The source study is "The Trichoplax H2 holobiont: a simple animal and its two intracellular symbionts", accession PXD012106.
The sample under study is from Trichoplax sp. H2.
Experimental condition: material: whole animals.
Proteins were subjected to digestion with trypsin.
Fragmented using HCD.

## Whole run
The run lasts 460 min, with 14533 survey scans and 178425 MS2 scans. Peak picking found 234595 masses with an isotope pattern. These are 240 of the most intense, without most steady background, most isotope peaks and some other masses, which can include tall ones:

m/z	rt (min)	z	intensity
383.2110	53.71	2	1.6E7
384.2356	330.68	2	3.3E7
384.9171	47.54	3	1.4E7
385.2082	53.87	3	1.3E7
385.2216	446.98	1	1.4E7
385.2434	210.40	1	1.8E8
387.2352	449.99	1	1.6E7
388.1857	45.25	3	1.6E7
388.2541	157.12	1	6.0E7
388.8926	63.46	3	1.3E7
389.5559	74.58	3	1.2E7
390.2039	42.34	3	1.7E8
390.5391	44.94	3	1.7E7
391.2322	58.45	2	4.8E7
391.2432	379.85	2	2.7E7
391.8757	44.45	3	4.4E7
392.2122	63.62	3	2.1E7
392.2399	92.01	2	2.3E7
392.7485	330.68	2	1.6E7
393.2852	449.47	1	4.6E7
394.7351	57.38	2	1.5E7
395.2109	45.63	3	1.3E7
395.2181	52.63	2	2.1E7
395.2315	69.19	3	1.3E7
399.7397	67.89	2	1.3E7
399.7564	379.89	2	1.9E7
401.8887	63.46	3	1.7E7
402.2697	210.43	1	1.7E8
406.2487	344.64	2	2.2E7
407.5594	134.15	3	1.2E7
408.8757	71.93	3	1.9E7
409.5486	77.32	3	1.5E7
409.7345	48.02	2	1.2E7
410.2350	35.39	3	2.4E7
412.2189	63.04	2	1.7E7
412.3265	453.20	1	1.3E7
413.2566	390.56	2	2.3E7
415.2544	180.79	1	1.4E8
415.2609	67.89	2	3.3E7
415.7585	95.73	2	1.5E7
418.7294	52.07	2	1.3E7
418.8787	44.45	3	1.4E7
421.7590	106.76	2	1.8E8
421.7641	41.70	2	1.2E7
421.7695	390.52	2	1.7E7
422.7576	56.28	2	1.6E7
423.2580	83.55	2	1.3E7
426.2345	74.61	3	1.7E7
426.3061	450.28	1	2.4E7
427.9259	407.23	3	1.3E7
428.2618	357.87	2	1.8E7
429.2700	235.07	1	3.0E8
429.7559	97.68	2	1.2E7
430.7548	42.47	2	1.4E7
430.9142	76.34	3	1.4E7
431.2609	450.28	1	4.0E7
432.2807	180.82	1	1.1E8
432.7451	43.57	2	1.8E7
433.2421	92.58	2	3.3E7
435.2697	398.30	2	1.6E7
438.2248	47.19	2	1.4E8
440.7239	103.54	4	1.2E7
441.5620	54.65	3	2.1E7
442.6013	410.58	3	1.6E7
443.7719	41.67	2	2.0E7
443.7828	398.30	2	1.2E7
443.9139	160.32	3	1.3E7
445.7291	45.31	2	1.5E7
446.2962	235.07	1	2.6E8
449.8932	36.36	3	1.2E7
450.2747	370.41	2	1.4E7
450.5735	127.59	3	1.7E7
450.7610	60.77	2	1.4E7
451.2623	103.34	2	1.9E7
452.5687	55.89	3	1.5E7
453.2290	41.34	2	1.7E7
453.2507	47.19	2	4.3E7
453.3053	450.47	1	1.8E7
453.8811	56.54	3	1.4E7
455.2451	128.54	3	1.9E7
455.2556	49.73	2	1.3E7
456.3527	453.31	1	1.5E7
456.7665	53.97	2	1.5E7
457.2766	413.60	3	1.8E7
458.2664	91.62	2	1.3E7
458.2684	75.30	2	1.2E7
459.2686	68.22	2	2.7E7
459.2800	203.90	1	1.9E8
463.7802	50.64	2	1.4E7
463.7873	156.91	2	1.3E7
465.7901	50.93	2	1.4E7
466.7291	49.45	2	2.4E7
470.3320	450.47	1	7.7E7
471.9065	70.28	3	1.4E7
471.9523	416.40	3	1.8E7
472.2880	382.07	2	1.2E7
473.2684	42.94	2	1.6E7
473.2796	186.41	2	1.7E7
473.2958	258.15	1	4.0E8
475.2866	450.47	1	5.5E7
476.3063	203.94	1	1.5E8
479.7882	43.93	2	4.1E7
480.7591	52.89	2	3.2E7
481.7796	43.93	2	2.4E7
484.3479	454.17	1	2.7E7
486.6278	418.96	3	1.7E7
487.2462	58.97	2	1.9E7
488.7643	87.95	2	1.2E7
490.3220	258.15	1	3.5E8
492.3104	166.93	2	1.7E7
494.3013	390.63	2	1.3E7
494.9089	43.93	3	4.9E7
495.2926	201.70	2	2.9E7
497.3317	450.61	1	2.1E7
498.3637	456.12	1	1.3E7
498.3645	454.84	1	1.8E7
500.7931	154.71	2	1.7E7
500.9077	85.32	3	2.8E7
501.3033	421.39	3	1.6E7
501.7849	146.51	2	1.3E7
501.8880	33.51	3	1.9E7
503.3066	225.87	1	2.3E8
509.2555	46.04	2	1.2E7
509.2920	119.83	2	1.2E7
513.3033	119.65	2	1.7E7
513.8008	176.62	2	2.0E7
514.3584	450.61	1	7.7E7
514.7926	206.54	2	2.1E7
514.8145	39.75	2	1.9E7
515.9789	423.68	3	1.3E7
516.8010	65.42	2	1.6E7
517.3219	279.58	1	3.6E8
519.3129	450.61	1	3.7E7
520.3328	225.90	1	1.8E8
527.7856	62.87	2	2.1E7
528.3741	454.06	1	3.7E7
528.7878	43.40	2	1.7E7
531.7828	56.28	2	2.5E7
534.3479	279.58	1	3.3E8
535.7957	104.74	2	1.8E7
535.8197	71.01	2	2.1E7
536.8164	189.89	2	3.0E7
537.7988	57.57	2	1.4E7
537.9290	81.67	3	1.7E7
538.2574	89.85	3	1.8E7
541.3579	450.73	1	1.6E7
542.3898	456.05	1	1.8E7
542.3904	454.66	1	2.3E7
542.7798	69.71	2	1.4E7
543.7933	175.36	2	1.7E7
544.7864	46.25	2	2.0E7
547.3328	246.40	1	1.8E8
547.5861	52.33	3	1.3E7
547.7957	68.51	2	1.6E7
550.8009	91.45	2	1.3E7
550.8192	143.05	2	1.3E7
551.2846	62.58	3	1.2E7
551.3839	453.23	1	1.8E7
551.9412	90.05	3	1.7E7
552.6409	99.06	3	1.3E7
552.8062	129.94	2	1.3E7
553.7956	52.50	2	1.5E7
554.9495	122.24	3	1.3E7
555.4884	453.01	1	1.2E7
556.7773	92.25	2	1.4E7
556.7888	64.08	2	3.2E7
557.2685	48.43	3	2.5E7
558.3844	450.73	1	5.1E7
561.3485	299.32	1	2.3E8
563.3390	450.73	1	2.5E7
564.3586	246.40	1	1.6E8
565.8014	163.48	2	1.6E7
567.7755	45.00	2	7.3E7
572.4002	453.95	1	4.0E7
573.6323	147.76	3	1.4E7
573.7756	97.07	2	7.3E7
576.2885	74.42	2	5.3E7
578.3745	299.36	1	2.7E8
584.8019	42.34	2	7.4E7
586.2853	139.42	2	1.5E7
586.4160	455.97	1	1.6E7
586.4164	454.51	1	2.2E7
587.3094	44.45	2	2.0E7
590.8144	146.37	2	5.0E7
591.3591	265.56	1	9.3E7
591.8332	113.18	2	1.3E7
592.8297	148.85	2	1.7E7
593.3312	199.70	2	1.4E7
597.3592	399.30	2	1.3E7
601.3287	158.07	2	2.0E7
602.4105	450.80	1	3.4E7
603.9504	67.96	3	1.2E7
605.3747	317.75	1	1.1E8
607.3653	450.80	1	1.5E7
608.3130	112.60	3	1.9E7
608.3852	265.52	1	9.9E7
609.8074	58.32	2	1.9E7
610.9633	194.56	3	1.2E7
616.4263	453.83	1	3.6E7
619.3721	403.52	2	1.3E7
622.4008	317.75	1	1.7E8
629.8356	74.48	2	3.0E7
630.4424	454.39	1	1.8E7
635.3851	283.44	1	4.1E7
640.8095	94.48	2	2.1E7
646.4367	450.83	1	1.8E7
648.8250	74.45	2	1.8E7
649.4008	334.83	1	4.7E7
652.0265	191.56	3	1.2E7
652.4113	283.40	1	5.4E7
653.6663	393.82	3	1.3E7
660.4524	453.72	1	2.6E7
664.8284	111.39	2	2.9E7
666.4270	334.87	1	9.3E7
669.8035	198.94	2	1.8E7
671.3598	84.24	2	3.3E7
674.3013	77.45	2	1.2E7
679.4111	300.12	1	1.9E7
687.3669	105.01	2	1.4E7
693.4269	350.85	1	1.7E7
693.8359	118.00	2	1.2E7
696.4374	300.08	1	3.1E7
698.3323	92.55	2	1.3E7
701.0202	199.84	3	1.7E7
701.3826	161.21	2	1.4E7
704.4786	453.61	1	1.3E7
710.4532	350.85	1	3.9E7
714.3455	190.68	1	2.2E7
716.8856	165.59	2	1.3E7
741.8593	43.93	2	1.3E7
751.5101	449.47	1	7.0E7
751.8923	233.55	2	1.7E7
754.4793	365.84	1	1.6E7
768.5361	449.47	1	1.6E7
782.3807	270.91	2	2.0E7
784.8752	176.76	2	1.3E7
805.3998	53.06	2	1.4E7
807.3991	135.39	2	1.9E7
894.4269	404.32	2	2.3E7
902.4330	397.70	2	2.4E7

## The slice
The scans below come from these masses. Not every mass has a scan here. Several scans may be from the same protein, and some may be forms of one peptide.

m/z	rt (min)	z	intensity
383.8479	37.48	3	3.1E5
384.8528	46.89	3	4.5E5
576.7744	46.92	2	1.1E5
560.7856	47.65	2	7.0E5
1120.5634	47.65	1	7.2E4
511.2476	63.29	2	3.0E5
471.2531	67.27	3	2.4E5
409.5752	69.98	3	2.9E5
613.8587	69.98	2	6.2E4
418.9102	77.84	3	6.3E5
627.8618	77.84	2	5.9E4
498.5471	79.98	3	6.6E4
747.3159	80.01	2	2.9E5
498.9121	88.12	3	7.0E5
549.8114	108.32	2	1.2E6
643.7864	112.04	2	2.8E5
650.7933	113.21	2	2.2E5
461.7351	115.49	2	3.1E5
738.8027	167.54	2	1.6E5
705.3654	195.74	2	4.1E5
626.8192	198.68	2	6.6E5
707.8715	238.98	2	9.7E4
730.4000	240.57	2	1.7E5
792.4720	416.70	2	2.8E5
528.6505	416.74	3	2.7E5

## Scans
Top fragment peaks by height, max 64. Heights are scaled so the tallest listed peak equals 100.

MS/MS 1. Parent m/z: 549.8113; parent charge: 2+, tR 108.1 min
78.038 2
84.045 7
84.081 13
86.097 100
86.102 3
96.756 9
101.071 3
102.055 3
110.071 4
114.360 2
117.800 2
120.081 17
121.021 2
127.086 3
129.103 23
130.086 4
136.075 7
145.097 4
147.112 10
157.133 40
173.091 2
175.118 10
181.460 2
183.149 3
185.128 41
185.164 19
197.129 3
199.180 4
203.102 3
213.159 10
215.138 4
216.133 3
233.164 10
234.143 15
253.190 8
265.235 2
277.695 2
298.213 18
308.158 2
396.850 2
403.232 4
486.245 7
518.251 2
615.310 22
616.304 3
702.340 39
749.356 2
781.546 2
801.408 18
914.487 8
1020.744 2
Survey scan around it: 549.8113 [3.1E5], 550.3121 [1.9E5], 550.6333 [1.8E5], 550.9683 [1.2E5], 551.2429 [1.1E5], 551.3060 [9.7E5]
Peptide matches: {"AIIVSPDAGGAK": 0.99}
Fragment assignments: 147.112 is y1; 403.232 is y5; 518.251 is y6; 615.310 is y7; 308.158 is y7 2+; 702.340 is y8; 801.408 is y9; 914.487 is y10; 185.128 is b2; 298.213 is b3; 129.103 is y1-H2O; 130.086 is y1-NH3; 157.133 is a2; 185.164 is int IV-CO; 213.159 is int IV; 84.081 is imm. K-NH3; 86.097 is imm. L/I

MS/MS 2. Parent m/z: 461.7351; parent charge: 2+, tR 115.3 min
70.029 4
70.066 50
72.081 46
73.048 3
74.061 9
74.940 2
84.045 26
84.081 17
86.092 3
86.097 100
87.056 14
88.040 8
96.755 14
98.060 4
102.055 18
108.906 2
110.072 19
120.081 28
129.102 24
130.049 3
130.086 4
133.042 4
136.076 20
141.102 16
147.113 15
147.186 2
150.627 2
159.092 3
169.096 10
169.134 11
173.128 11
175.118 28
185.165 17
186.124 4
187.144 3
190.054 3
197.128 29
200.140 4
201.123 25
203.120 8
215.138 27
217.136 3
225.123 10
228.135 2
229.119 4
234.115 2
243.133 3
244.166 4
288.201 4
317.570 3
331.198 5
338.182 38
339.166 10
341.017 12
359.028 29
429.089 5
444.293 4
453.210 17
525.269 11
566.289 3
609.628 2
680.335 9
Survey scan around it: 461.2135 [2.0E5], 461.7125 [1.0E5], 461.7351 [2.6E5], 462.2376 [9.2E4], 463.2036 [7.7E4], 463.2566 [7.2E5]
Peptide matches: {"ELNIDYR": 0.98}
Fragment assignments: 175.118 is y1; 338.182 is y2; 453.210 is y3; 566.289 is y4; 680.335 is y5; 243.133 is b2; 225.123 is b2-H2O; 339.166 is b3-H2O; 102.055 is a1; 215.138 is a2; 84.045 is imm. E-H2O; 86.097 is imm. L/I; 87.056 is imm. N; 88.040 is imm. D; 136.076 is imm. Y

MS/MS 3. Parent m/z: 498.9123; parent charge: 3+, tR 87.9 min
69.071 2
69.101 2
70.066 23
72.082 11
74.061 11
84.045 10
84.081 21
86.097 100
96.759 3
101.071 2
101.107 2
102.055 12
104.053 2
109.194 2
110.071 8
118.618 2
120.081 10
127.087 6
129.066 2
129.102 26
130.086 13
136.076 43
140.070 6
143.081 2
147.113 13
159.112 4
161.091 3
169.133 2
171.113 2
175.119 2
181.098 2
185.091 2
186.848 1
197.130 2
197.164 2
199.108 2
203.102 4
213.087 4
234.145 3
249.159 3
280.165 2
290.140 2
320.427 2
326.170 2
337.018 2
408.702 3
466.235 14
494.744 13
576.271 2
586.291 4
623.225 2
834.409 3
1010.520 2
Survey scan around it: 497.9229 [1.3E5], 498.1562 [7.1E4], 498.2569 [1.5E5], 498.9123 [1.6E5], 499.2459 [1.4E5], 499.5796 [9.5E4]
Peptide matches: {"ETIYGPTFHSQSK": 0.99}
Fragment assignments: 147.113 is y1; 74.061 is y1 2+; 234.145 is y2; 586.291 is y5; 834.409 is y7; 466.235 is y8 2+; 494.744 is y9 2+; 576.271 is y10 2+; 129.102 is y1-H2O; 130.086 is y1-NH3; 408.702 is y7-H2O 2+; 213.087 is b2-H2O; 326.170 is b3-H2O; 102.055 is a1; 203.102 is a2; 171.113 is int PT-CO; 181.098 is int PT-H2O; 199.108 is int PT; 70.066 is imm. P; 84.045 is imm. E-H2O; 84.081 is imm. K-NH3; 86.097 is imm. L/I; 101.071 is imm. Q; 101.107 is imm. K; 110.071 is imm. H; 120.081 is imm. F; 136.076 is imm. Y

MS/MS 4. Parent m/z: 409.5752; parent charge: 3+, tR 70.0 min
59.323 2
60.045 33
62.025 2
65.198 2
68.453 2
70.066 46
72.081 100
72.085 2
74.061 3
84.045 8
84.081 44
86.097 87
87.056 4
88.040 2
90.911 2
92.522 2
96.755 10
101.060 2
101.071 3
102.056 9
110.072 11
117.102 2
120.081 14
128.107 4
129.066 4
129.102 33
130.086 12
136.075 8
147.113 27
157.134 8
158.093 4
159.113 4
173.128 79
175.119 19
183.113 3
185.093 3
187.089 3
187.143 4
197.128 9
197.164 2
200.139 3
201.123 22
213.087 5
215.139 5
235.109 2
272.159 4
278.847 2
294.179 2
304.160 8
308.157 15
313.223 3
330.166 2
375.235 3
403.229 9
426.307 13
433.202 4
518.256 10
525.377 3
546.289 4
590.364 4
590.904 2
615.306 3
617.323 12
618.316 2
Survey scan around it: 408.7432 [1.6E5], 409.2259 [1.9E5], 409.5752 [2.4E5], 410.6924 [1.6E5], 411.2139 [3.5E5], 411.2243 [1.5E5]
Compared with scan 1, this peptide measures about 128.10 Da heavier. Recurring here: that scan's y1, y5, y6, y7 and y7 2+. Shifted by that mass: scan 1's b2 to 313.223 (b3 here), b3 to 426.307 (b4 here).
Peptide matches: {"KAIIVSPDAGGAK": 0.99}
Fragment assignments: 147.113 is y1; 74.061 is y1 2+; 403.229 is y5; 518.256 is y6; 615.306 is y7; 308.157 is y7 2+; 200.139 is b2; 313.223 is b3; 426.307 is b4; 525.377 is b5; 129.102 is y1-H2O; 130.086 is y1-NH3; 201.123 is y2-NH3; 183.113 is b2-NH3; 101.071 is int AG-CO; 129.066 is int AG; 185.093 is int SP; 213.087 is int PD; 60.045 is imm. S; 70.066 is imm. P; 72.081 is imm. V; 84.081 is imm. K-NH3; 86.097 is imm. L/I; 88.040 is imm. D

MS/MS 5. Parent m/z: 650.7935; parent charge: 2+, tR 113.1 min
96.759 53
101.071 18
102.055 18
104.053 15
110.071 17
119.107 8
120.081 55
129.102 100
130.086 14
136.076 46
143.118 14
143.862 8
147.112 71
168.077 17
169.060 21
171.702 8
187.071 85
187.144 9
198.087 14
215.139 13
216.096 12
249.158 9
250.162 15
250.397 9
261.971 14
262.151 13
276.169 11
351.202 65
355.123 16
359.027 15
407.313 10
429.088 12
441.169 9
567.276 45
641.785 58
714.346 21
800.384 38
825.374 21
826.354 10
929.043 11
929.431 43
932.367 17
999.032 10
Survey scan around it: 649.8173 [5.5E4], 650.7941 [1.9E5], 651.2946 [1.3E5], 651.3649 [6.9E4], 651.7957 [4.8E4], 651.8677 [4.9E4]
Peptide matches: {"QGGESQFTDGFK": 0.90}
Fragment assignments: 147.112 is y1; 351.202 is y3; 567.276 is y5; 714.346 is y6; 929.431 is y8; 129.102 is y1-H2O; 130.086 is y1-NH3; 276.169 is y2-H2O; 825.374 is y7-NH3; 168.077 is b2-H2O; 169.060 is b2-NH3; 355.123 is b4-NH3; 441.169 is b5-H2O; 932.367 is b9-H2O; 101.071 is a1; 641.785 is precursor-H2O 2+; 187.071 is int GE; 198.087 is int SQ-H2O; 216.096 is int SQ; 102.055 is imm. E; 120.081 is imm. F

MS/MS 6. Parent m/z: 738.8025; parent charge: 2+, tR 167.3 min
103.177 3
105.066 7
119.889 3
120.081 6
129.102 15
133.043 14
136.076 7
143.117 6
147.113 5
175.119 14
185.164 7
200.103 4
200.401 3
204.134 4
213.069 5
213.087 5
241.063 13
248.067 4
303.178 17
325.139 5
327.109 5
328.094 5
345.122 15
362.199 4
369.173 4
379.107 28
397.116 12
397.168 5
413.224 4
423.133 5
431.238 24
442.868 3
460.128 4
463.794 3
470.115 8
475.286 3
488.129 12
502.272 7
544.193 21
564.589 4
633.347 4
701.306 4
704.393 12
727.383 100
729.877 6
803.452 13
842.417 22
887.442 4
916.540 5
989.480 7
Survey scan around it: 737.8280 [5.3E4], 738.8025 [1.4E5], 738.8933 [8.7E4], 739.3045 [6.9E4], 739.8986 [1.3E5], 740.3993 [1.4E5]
Peptide matches: {"C[Pyro-carbamidomethyl]PSC[Carbamidomethyl]FDPQAQQR": 0.75}
Fragment assignments: 175.119 is y1; 303.178 is y2; 431.238 is y3; 502.272 is y4; 727.383 is y6; 842.417 is y7; 989.480 is y8; 241.063 is b2; 328.094 is b3; 488.129 is b4; 413.224 is y3-H2O; 470.115 is b4-H2O; 213.069 is a2; 460.128 is a4; 200.103 is int QA; 213.087 is int DP; 327.109 is int PSC[Carbamidomethyl]-H2O; 345.122 is int PSC[Carbamidomethyl]; 423.133 is int C[Carbamidomethyl]FD; 120.081 is imm. F; 133.043 is imm. C(cam)

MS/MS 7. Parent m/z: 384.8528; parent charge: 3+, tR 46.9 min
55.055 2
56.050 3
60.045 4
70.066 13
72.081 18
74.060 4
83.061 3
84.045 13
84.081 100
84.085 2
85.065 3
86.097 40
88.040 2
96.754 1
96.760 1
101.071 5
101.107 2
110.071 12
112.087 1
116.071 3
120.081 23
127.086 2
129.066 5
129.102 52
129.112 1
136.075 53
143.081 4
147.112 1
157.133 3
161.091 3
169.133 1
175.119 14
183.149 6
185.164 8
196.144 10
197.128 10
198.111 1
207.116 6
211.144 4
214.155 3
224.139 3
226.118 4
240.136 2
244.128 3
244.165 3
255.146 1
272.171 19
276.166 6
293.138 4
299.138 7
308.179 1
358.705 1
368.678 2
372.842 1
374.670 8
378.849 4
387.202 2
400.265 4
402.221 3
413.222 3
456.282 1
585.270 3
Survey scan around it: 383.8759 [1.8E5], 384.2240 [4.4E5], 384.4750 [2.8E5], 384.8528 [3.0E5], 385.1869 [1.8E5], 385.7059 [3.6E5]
Peptide matches: {"QIYYGDHTR": 0.98}
Fragment assignments: 175.119 is y1; 276.166 is y2; 413.222 is y3; 207.116 is y3 2+; 585.270 is y5; 293.138 is y5 2+; 374.670 is y6 2+; 198.111 is y3-H2O 2+; 224.139 is b2-H2O; 387.202 is b3-H2O; 101.071 is a1; 214.155 is a2; 378.849 is precursor-H2O 3+; 74.060 is imm. T; 84.045 is imm. Q-NH3; 86.097 is imm. L/I; 88.040 is imm. D; 110.071 is imm. H; 112.087 is imm. R-NH3; 129.112 is imm. R; 136.075 is imm. Y

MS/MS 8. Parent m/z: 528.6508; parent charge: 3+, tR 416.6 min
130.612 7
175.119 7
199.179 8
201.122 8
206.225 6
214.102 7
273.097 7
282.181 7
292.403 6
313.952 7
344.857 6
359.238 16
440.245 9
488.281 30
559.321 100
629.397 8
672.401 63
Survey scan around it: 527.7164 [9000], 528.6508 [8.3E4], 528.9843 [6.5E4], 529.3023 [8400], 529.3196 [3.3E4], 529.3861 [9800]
Peptide matches: {"ISVIDISAILAEAIR": 0.90}
Fragment assignments: 175.119 is y1; 359.238 is y3; 488.281 is y4; 559.321 is y5; 672.401 is y6; 201.122 is b2; 282.181 is b3-H2O

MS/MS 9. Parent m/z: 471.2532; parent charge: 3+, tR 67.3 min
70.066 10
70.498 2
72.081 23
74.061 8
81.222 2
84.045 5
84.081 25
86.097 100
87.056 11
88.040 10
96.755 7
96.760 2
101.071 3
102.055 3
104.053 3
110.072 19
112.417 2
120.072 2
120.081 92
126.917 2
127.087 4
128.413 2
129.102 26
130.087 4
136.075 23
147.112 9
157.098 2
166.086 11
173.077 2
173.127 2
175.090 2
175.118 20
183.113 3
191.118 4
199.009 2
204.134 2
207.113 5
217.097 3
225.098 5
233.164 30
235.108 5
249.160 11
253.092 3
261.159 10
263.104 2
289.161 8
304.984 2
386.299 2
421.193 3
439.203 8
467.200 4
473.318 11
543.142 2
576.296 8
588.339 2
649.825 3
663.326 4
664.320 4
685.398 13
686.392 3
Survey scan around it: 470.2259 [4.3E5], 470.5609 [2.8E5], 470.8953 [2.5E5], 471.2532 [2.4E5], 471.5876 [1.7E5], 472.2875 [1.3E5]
Peptide matches: {"LFAGNSHPDLGKR": 0.70}
Fragment assignments: 175.118 is y1; 473.318 is y4; 588.339 is y5; 685.398 is y6; 576.296 is y11 2+; 649.825 is y12 2+; 261.159 is b2; 233.164 is a2; 225.098 is int SH; 70.066 is imm. P; 84.081 is imm. K-NH3; 86.097 is imm. L/I; 87.056 is imm. N; 88.040 is imm. D; 110.072 is imm. H; 120.081 is imm. F

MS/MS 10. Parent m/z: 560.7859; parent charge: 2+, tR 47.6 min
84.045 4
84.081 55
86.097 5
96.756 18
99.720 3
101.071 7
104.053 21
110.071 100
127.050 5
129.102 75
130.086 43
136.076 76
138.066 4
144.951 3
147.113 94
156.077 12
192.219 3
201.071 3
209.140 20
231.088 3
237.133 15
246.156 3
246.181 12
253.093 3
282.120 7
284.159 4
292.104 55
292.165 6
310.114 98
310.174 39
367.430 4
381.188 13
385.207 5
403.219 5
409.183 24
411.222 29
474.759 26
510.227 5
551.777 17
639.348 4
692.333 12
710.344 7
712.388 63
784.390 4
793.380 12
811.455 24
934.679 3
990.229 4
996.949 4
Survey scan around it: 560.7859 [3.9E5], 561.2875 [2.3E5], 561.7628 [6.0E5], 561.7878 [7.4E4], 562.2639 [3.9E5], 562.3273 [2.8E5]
Peptide matches: {"GDHVTTVTYK": 0.99}
Fragment assignments: 147.113 is y1; 310.174 is y2; 411.222 is y3; 712.388 is y6; 811.455 is y7; 474.759 is y8 2+; 310.114 is b3; 409.183 is b4; 510.227 is b5; 710.344 is b7; 129.102 is y1-H2O; 130.086 is y1-NH3; 292.165 is y2-H2O; 292.104 is b3-H2O; 692.333 is b7-H2O; 793.380 is b8-H2O; 282.120 is a3; 381.188 is a4; 551.777 is precursor-H2O 2+; 209.140 is int HV-CO; 237.133 is int HV; 253.093 is int DH; 403.219 is int TTVT; 84.081 is imm. K-NH3; 110.071 is imm. H; 136.076 is imm. Y

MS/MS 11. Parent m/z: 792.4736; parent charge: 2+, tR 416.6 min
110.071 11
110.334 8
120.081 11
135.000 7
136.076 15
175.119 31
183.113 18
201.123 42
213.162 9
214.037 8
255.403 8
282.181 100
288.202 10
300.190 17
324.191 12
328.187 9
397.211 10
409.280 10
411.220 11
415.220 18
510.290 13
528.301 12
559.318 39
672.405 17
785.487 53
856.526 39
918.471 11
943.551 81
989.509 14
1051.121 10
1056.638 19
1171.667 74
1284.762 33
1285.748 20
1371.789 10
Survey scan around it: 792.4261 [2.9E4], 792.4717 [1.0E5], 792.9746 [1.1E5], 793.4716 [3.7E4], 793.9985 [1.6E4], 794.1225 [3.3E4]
Same neutral mass as scan 8, in a different charge state and at about the same time. The peaks in common include scan 8's b2, y1, y5 and y6.
Peptide matches: {"ISVIDISAILAEAIR": 0.99}
Fragment assignments: 175.119 is y1; 288.202 is y2; 559.318 is y5; 672.405 is y6; 785.487 is y7; 856.526 is y8; 943.551 is y9; 1056.638 is y10; 1171.667 is y11; 1284.762 is y12; 201.123 is b2; 300.190 is b3; 528.301 is b5; 183.113 is b2-H2O; 282.181 is b3-H2O; 510.290 is b5-H2O; 328.187 is int VID; 415.220 is int SVID

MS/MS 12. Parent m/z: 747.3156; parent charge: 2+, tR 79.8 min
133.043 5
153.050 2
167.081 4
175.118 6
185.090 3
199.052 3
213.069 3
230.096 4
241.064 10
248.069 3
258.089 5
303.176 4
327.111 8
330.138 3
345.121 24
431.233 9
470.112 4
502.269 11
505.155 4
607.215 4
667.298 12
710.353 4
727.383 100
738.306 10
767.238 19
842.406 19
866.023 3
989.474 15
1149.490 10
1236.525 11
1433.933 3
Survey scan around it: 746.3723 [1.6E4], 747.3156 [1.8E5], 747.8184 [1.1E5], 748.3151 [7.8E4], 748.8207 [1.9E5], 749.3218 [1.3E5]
Peptide matches: {"C[Carbamidomethyl]PSC[Carbamidomethyl]FDPQAQQR": 0.99}
Fragment assignments: 175.118 is y1; 303.176 is y2; 431.233 is y3; 502.269 is y4; 727.383 is y6; 842.406 is y7; 989.474 is y8; 1149.490 is y9; 1236.525 is y10; 667.298 is y11 2+; 258.089 is b2; 345.121 is b3; 505.155 is b4; 767.238 is b6; 710.353 is y6-NH3; 327.111 is b3-H2O; 133.043 is a1; 230.096 is a2; 738.306 is precursor-H2O 2+; 167.081 is int PS-H2O; 185.090 is int PS; 248.069 is int SC[Carbamidomethyl]; 607.215 is int PSC[Carbamidomethyl]FD

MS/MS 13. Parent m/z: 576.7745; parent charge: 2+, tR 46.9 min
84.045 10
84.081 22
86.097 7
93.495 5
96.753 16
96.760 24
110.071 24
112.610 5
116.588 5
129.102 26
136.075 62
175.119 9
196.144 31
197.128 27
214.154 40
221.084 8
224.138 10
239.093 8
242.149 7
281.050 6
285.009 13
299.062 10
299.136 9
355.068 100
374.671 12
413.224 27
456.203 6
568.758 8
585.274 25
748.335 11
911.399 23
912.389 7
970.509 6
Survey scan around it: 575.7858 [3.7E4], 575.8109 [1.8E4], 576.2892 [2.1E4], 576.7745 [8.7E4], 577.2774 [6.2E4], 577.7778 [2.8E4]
The same neutral mass as scan 7, in a different charge state and at about the same time. The peaks in common include that scan's y1, y3, y5 and y6 2+.
Peptide matches: {"QIYYGDHTR": 0.99}
Fragment assignments: 175.119 is y1; 413.224 is y3; 585.274 is y5; 748.335 is y6; 374.671 is y6 2+; 911.399 is y7; 456.203 is y7 2+; 242.149 is b2; 224.138 is b2-H2O; 214.154 is a2; 84.045 is imm. Q-NH3; 86.097 is imm. L/I; 110.071 is imm. H; 136.075 is imm. Y

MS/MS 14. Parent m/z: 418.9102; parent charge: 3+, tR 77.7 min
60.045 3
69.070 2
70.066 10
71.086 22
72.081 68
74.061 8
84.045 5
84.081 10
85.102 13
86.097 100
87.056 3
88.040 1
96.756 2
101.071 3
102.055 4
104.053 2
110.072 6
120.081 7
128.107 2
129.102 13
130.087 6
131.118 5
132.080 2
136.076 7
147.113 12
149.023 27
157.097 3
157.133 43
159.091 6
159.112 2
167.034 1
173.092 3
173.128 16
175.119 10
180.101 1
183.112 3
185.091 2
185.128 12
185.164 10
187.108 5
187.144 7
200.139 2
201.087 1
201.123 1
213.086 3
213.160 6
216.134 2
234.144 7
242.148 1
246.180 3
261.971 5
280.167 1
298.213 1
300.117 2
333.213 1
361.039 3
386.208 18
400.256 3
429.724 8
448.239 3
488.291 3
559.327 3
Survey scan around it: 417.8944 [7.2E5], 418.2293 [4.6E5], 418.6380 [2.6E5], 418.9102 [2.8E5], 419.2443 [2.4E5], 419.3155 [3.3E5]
Compared with scan 1, the neutral mass is about 156.10 Da heavier. Shared peaks include that scan's b2 and b3. Moved by the same mass, divided by the ion's charge: scan 1's y5 to 559.327 (y6 here), y7 2+ to 386.208 (y8 2+ here).
Peptide matches: {"AIIVSPDAGGAKR": 0.99}
Fragment assignments: 175.119 is y1; 488.291 is y5; 559.327 is y6; 280.167 is y6 2+; 386.208 is y8 2+; 429.724 is y9 2+; 185.128 is b2; 298.213 is b3; 157.133 is a2; 157.097 is int SP-CO; 159.112 is int VS-CO; 185.091 is int SP; 185.164 is int IV-CO; 187.108 is int VS; 200.139 is int AK; 213.086 is int PD; 213.160 is int IV; 300.117 is int SPD; 60.045 is imm. S; 70.066 is imm. P; 72.081 is imm. V; 84.081 is imm. K-NH3; 86.097 is imm. L/I; 88.040 is imm. D

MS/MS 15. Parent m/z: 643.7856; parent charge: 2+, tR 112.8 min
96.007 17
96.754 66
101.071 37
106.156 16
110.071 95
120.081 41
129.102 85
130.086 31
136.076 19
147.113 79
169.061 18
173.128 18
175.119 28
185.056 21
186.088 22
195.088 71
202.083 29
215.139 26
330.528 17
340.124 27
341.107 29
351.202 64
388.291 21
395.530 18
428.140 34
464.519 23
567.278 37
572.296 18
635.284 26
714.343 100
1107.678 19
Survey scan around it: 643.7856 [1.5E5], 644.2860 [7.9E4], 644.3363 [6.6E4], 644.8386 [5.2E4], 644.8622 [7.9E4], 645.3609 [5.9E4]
Peptide matches: {"QGGDSQFTDGFK": 0.90}
Fragment assignments: 147.113 is y1; 351.202 is y3; 567.278 is y5; 714.343 is y6; 186.088 is b2; 129.102 is y1-H2O; 130.086 is y1-NH3; 169.061 is b2-NH3; 340.124 is b4-H2O; 341.107 is b4-NH3; 428.140 is b5-NH3; 101.071 is a1; 120.081 is imm. F

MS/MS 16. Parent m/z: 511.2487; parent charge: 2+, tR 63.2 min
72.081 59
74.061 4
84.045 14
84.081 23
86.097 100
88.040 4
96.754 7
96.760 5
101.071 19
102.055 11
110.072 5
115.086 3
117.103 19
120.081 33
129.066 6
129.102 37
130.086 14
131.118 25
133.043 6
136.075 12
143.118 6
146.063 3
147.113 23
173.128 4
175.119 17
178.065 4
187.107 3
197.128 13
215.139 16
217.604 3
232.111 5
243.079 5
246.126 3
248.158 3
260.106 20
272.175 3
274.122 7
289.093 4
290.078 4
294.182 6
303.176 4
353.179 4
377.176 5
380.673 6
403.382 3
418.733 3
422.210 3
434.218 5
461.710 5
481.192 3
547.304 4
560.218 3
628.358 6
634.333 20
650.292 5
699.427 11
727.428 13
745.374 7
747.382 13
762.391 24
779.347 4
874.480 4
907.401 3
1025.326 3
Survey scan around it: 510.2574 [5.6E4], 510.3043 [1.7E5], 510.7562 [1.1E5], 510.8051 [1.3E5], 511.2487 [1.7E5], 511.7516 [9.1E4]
Peptide matches: {"VC[Carbamidomethyl]QSLMQR": 0.99}
Fragment assignments: 175.119 is y1; 303.176 is y2; 434.218 is y3; 547.304 is y4; 634.333 is y5; 762.391 is y6; 461.710 is y7 2+; 260.106 is b2; 745.374 is y6-NH3; 232.111 is a2; 72.081 is imm. V; 84.045 is imm. Q-NH3; 86.097 is imm. L/I; 101.071 is imm. Q; 133.043 is imm. C(cam)

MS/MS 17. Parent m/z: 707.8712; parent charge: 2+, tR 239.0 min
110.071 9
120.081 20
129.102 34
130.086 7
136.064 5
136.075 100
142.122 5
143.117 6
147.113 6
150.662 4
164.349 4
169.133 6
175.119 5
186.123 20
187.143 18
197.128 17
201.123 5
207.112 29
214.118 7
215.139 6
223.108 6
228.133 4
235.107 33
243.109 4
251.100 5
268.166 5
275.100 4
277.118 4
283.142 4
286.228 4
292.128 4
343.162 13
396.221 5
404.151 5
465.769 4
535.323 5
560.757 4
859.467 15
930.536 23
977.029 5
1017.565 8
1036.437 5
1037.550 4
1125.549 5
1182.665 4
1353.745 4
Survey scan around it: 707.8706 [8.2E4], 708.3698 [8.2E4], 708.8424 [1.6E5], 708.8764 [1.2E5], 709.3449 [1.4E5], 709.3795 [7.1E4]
Peptide matches: {"YAYSPANIIQFK": 0.90}
Fragment assignments: 147.113 is y1; 535.323 is y4; 930.536 is y8; 465.769 is y8 2+; 1017.565 is y9; 235.107 is b2; 129.102 is y1-H2O; 130.086 is y1-NH3; 207.112 is a2; 223.108 is int YS-CO; 228.133 is int NI; 251.100 is int YS; 396.221 is int PANI; 120.081 is imm. F; 136.075 is imm. Y

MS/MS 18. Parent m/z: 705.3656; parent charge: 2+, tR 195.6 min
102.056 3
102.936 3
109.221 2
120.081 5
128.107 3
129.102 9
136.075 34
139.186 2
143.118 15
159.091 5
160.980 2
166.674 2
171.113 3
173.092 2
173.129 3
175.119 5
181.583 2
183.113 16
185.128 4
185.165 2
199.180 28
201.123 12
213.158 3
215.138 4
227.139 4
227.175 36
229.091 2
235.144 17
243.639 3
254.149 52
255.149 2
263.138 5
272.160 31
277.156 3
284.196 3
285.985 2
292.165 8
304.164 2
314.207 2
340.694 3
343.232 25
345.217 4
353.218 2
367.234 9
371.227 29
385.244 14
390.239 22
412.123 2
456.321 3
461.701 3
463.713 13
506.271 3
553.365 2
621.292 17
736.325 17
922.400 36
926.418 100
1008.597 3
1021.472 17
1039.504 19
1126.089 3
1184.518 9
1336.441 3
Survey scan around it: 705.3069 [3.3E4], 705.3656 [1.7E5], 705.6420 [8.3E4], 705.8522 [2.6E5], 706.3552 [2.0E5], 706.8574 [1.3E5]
Peptide matches: {"VTAVIPC[Carbamidomethyl]YPYAR": 0.99}
Fragment assignments: 175.119 is y1; 506.271 is y4; 926.418 is y7; 463.713 is y7 2+; 1039.504 is y8; 201.123 is b2; 272.160 is b3; 371.227 is b4; 183.113 is b2-H2O; 254.149 is b3-H2O; 353.218 is b4-H2O; 173.129 is a2; 343.232 is a4; 143.118 is int AV-CO; 171.113 is int AV; 173.092 is int TA; 185.165 is int VI-CO; 213.158 is int VI; 284.196 is int AVI; 385.244 is int TAVI; 136.075 is imm. Y

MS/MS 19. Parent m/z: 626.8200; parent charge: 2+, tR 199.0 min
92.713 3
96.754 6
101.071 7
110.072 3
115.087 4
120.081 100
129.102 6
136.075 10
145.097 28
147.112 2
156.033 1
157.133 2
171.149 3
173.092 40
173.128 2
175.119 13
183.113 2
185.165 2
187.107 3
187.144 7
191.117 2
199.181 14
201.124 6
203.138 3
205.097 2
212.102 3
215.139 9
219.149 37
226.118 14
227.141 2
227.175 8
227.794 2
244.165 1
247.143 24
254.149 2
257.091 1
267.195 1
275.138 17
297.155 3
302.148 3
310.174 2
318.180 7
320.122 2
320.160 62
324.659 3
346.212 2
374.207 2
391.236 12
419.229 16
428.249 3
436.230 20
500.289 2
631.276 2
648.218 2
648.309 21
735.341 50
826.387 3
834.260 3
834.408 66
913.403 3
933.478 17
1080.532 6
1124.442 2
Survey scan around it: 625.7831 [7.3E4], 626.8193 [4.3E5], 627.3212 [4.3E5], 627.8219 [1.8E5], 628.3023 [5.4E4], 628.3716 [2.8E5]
Peptide matches: {"TAFVVSPDNFR": 0.99}
Fragment assignments: 175.119 is y1; 436.230 is y3; 648.309 is y5; 324.659 is y5 2+; 735.341 is y6; 834.408 is y7; 933.478 is y8; 173.092 is b2; 320.160 is b3; 419.229 is b4; 631.276 is y5-NH3; 302.148 is b3-H2O; 500.289 is b5-H2O; 145.097 is a2; 391.236 is a4; 187.107 is int VS; 219.149 is int FV-CO; 247.143 is int FV; 318.180 is int AFV; 346.212 is int FVV; 120.081 is imm. F

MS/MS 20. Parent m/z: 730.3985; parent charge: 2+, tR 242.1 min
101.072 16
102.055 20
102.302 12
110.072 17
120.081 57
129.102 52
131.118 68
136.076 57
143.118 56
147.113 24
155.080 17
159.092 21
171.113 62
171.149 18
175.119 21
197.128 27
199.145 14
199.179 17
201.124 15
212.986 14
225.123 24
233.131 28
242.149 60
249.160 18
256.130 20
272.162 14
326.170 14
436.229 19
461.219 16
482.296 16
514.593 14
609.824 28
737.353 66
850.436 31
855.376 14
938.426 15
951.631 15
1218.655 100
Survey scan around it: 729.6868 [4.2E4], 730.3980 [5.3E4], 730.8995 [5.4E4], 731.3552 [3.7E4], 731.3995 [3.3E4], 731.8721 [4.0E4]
Peptide matches: {"LQPGTLISVDNFR": 0.90}
Fragment assignments: 175.119 is y1; 436.229 is y3; 737.353 is y6; 850.436 is y7; 1218.655 is y11; 609.824 is y11 2+; 242.149 is b2; 225.123 is b2-NH3; 256.130 is int PGT; 272.162 is int GTL; 482.296 is int PGTLI; 101.072 is imm. Q; 120.081 is imm. F

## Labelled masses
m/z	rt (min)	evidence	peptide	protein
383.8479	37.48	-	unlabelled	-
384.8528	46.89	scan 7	QIYYGDHTR	Gamma-butyrobetaine dioxygenase (B3RWF9)
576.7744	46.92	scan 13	QIYYGDHTR	Gamma-butyrobetaine dioxygenase (B3RWF9)
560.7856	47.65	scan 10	GDHVTTVTYK	Gamma-butyrobetaine dioxygenase (B3RWF9)
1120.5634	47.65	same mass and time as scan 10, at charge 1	GDHVTTVTYK	Gamma-butyrobetaine dioxygenase (B3RWF9)
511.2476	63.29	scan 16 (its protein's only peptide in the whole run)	VC[Carbamidomethyl]QSLMQR	Ubiquitin carboxyl-terminal hydrolase (B3RX91) (rests on one peptide)
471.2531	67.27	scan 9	LFAGNSHPDLGKR (uncertain)	Ribose-phosphate pyrophosphokinase 2 (B3RXQ0), if the peptide is right
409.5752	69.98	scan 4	KAIIVSPDAGGAK	Ribose-phosphate pyrophosphokinase 2 (B3RXQ0)
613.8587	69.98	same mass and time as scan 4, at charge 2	KAIIVSPDAGGAK	Ribose-phosphate pyrophosphokinase 2 (B3RXQ0)
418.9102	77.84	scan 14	AIIVSPDAGGAKR	Ribose-phosphate pyrophosphokinase 2 (B3RXQ0)
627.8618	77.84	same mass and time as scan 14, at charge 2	AIIVSPDAGGAKR	Ribose-phosphate pyrophosphokinase 2 (B3RXQ0)
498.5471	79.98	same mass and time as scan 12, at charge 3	C[Carbamidomethyl]PSC[Carbamidomethyl]FDPQAQQR	Gamma-butyrobetaine dioxygenase (B3RWF9)
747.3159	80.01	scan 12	C[Carbamidomethyl]PSC[Carbamidomethyl]FDPQAQQR	Gamma-butyrobetaine dioxygenase (B3RWF9)
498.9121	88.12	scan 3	ETIYGPTFHSQSK	Gamma-butyrobetaine dioxygenase (B3RWF9)
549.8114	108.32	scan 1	AIIVSPDAGGAK	Ribose-phosphate pyrophosphokinase 2 (B3RXQ0)
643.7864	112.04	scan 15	QGGDSQFTDGFK	a variant or close relative of Gamma-butyrobetaine dioxygenase (B3RWF9)
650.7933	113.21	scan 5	QGGESQFTDGFK	Gamma-butyrobetaine dioxygenase (B3RWF9)
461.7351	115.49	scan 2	ELNIDYR	Gamma-butyrobetaine dioxygenase (B3RWF9)
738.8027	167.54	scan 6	C[Pyro-carbamidomethyl]PSC[Carbamidomethyl]FDPQAQQR (uncertain)	Gamma-butyrobetaine dioxygenase (B3RWF9), if the peptide is right
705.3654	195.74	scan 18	VTAVIPC[Carbamidomethyl]YPYAR	Ribose-phosphate pyrophosphokinase 2 (B3RXQ0)
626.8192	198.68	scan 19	TAFVVSPDNFR	Gamma-butyrobetaine dioxygenase (B3RWF9)
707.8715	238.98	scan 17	YAYSPANIIQFK	Gamma-butyrobetaine dioxygenase (B3RWF9)
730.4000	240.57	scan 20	LQPGTLISVDNFR	Gamma-butyrobetaine dioxygenase (B3RWF9)
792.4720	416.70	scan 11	ISVIDISAILAEAIR	Ribose-phosphate pyrophosphokinase 2 (B3RXQ0)
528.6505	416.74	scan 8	ISVIDISAILAEAIR	Ribose-phosphate pyrophosphokinase 2 (B3RXQ0)

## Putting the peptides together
- Scans 1, 4, 8, 11, 14 and 18: 5 peptides of Ribose-phosphate pyrophosphokinase 2 (TRIADDRAFT_25357, B3RXQ0, Trichoplax adhaerens). These scans cover residues 85-96, 166-179 and 289-303 of its 320 residues. Scan 9 may belong here too.
- Scans 2, 3, 5, 7, 10, 12, 13, 15, 17, 19 and 20: 10 peptides of Gamma-butyrobetaine dioxygenase (TRIADDRAFT_26039, B3RWF9, Trichoplax adhaerens) or of its close relatives. Scan 6 may belong here too.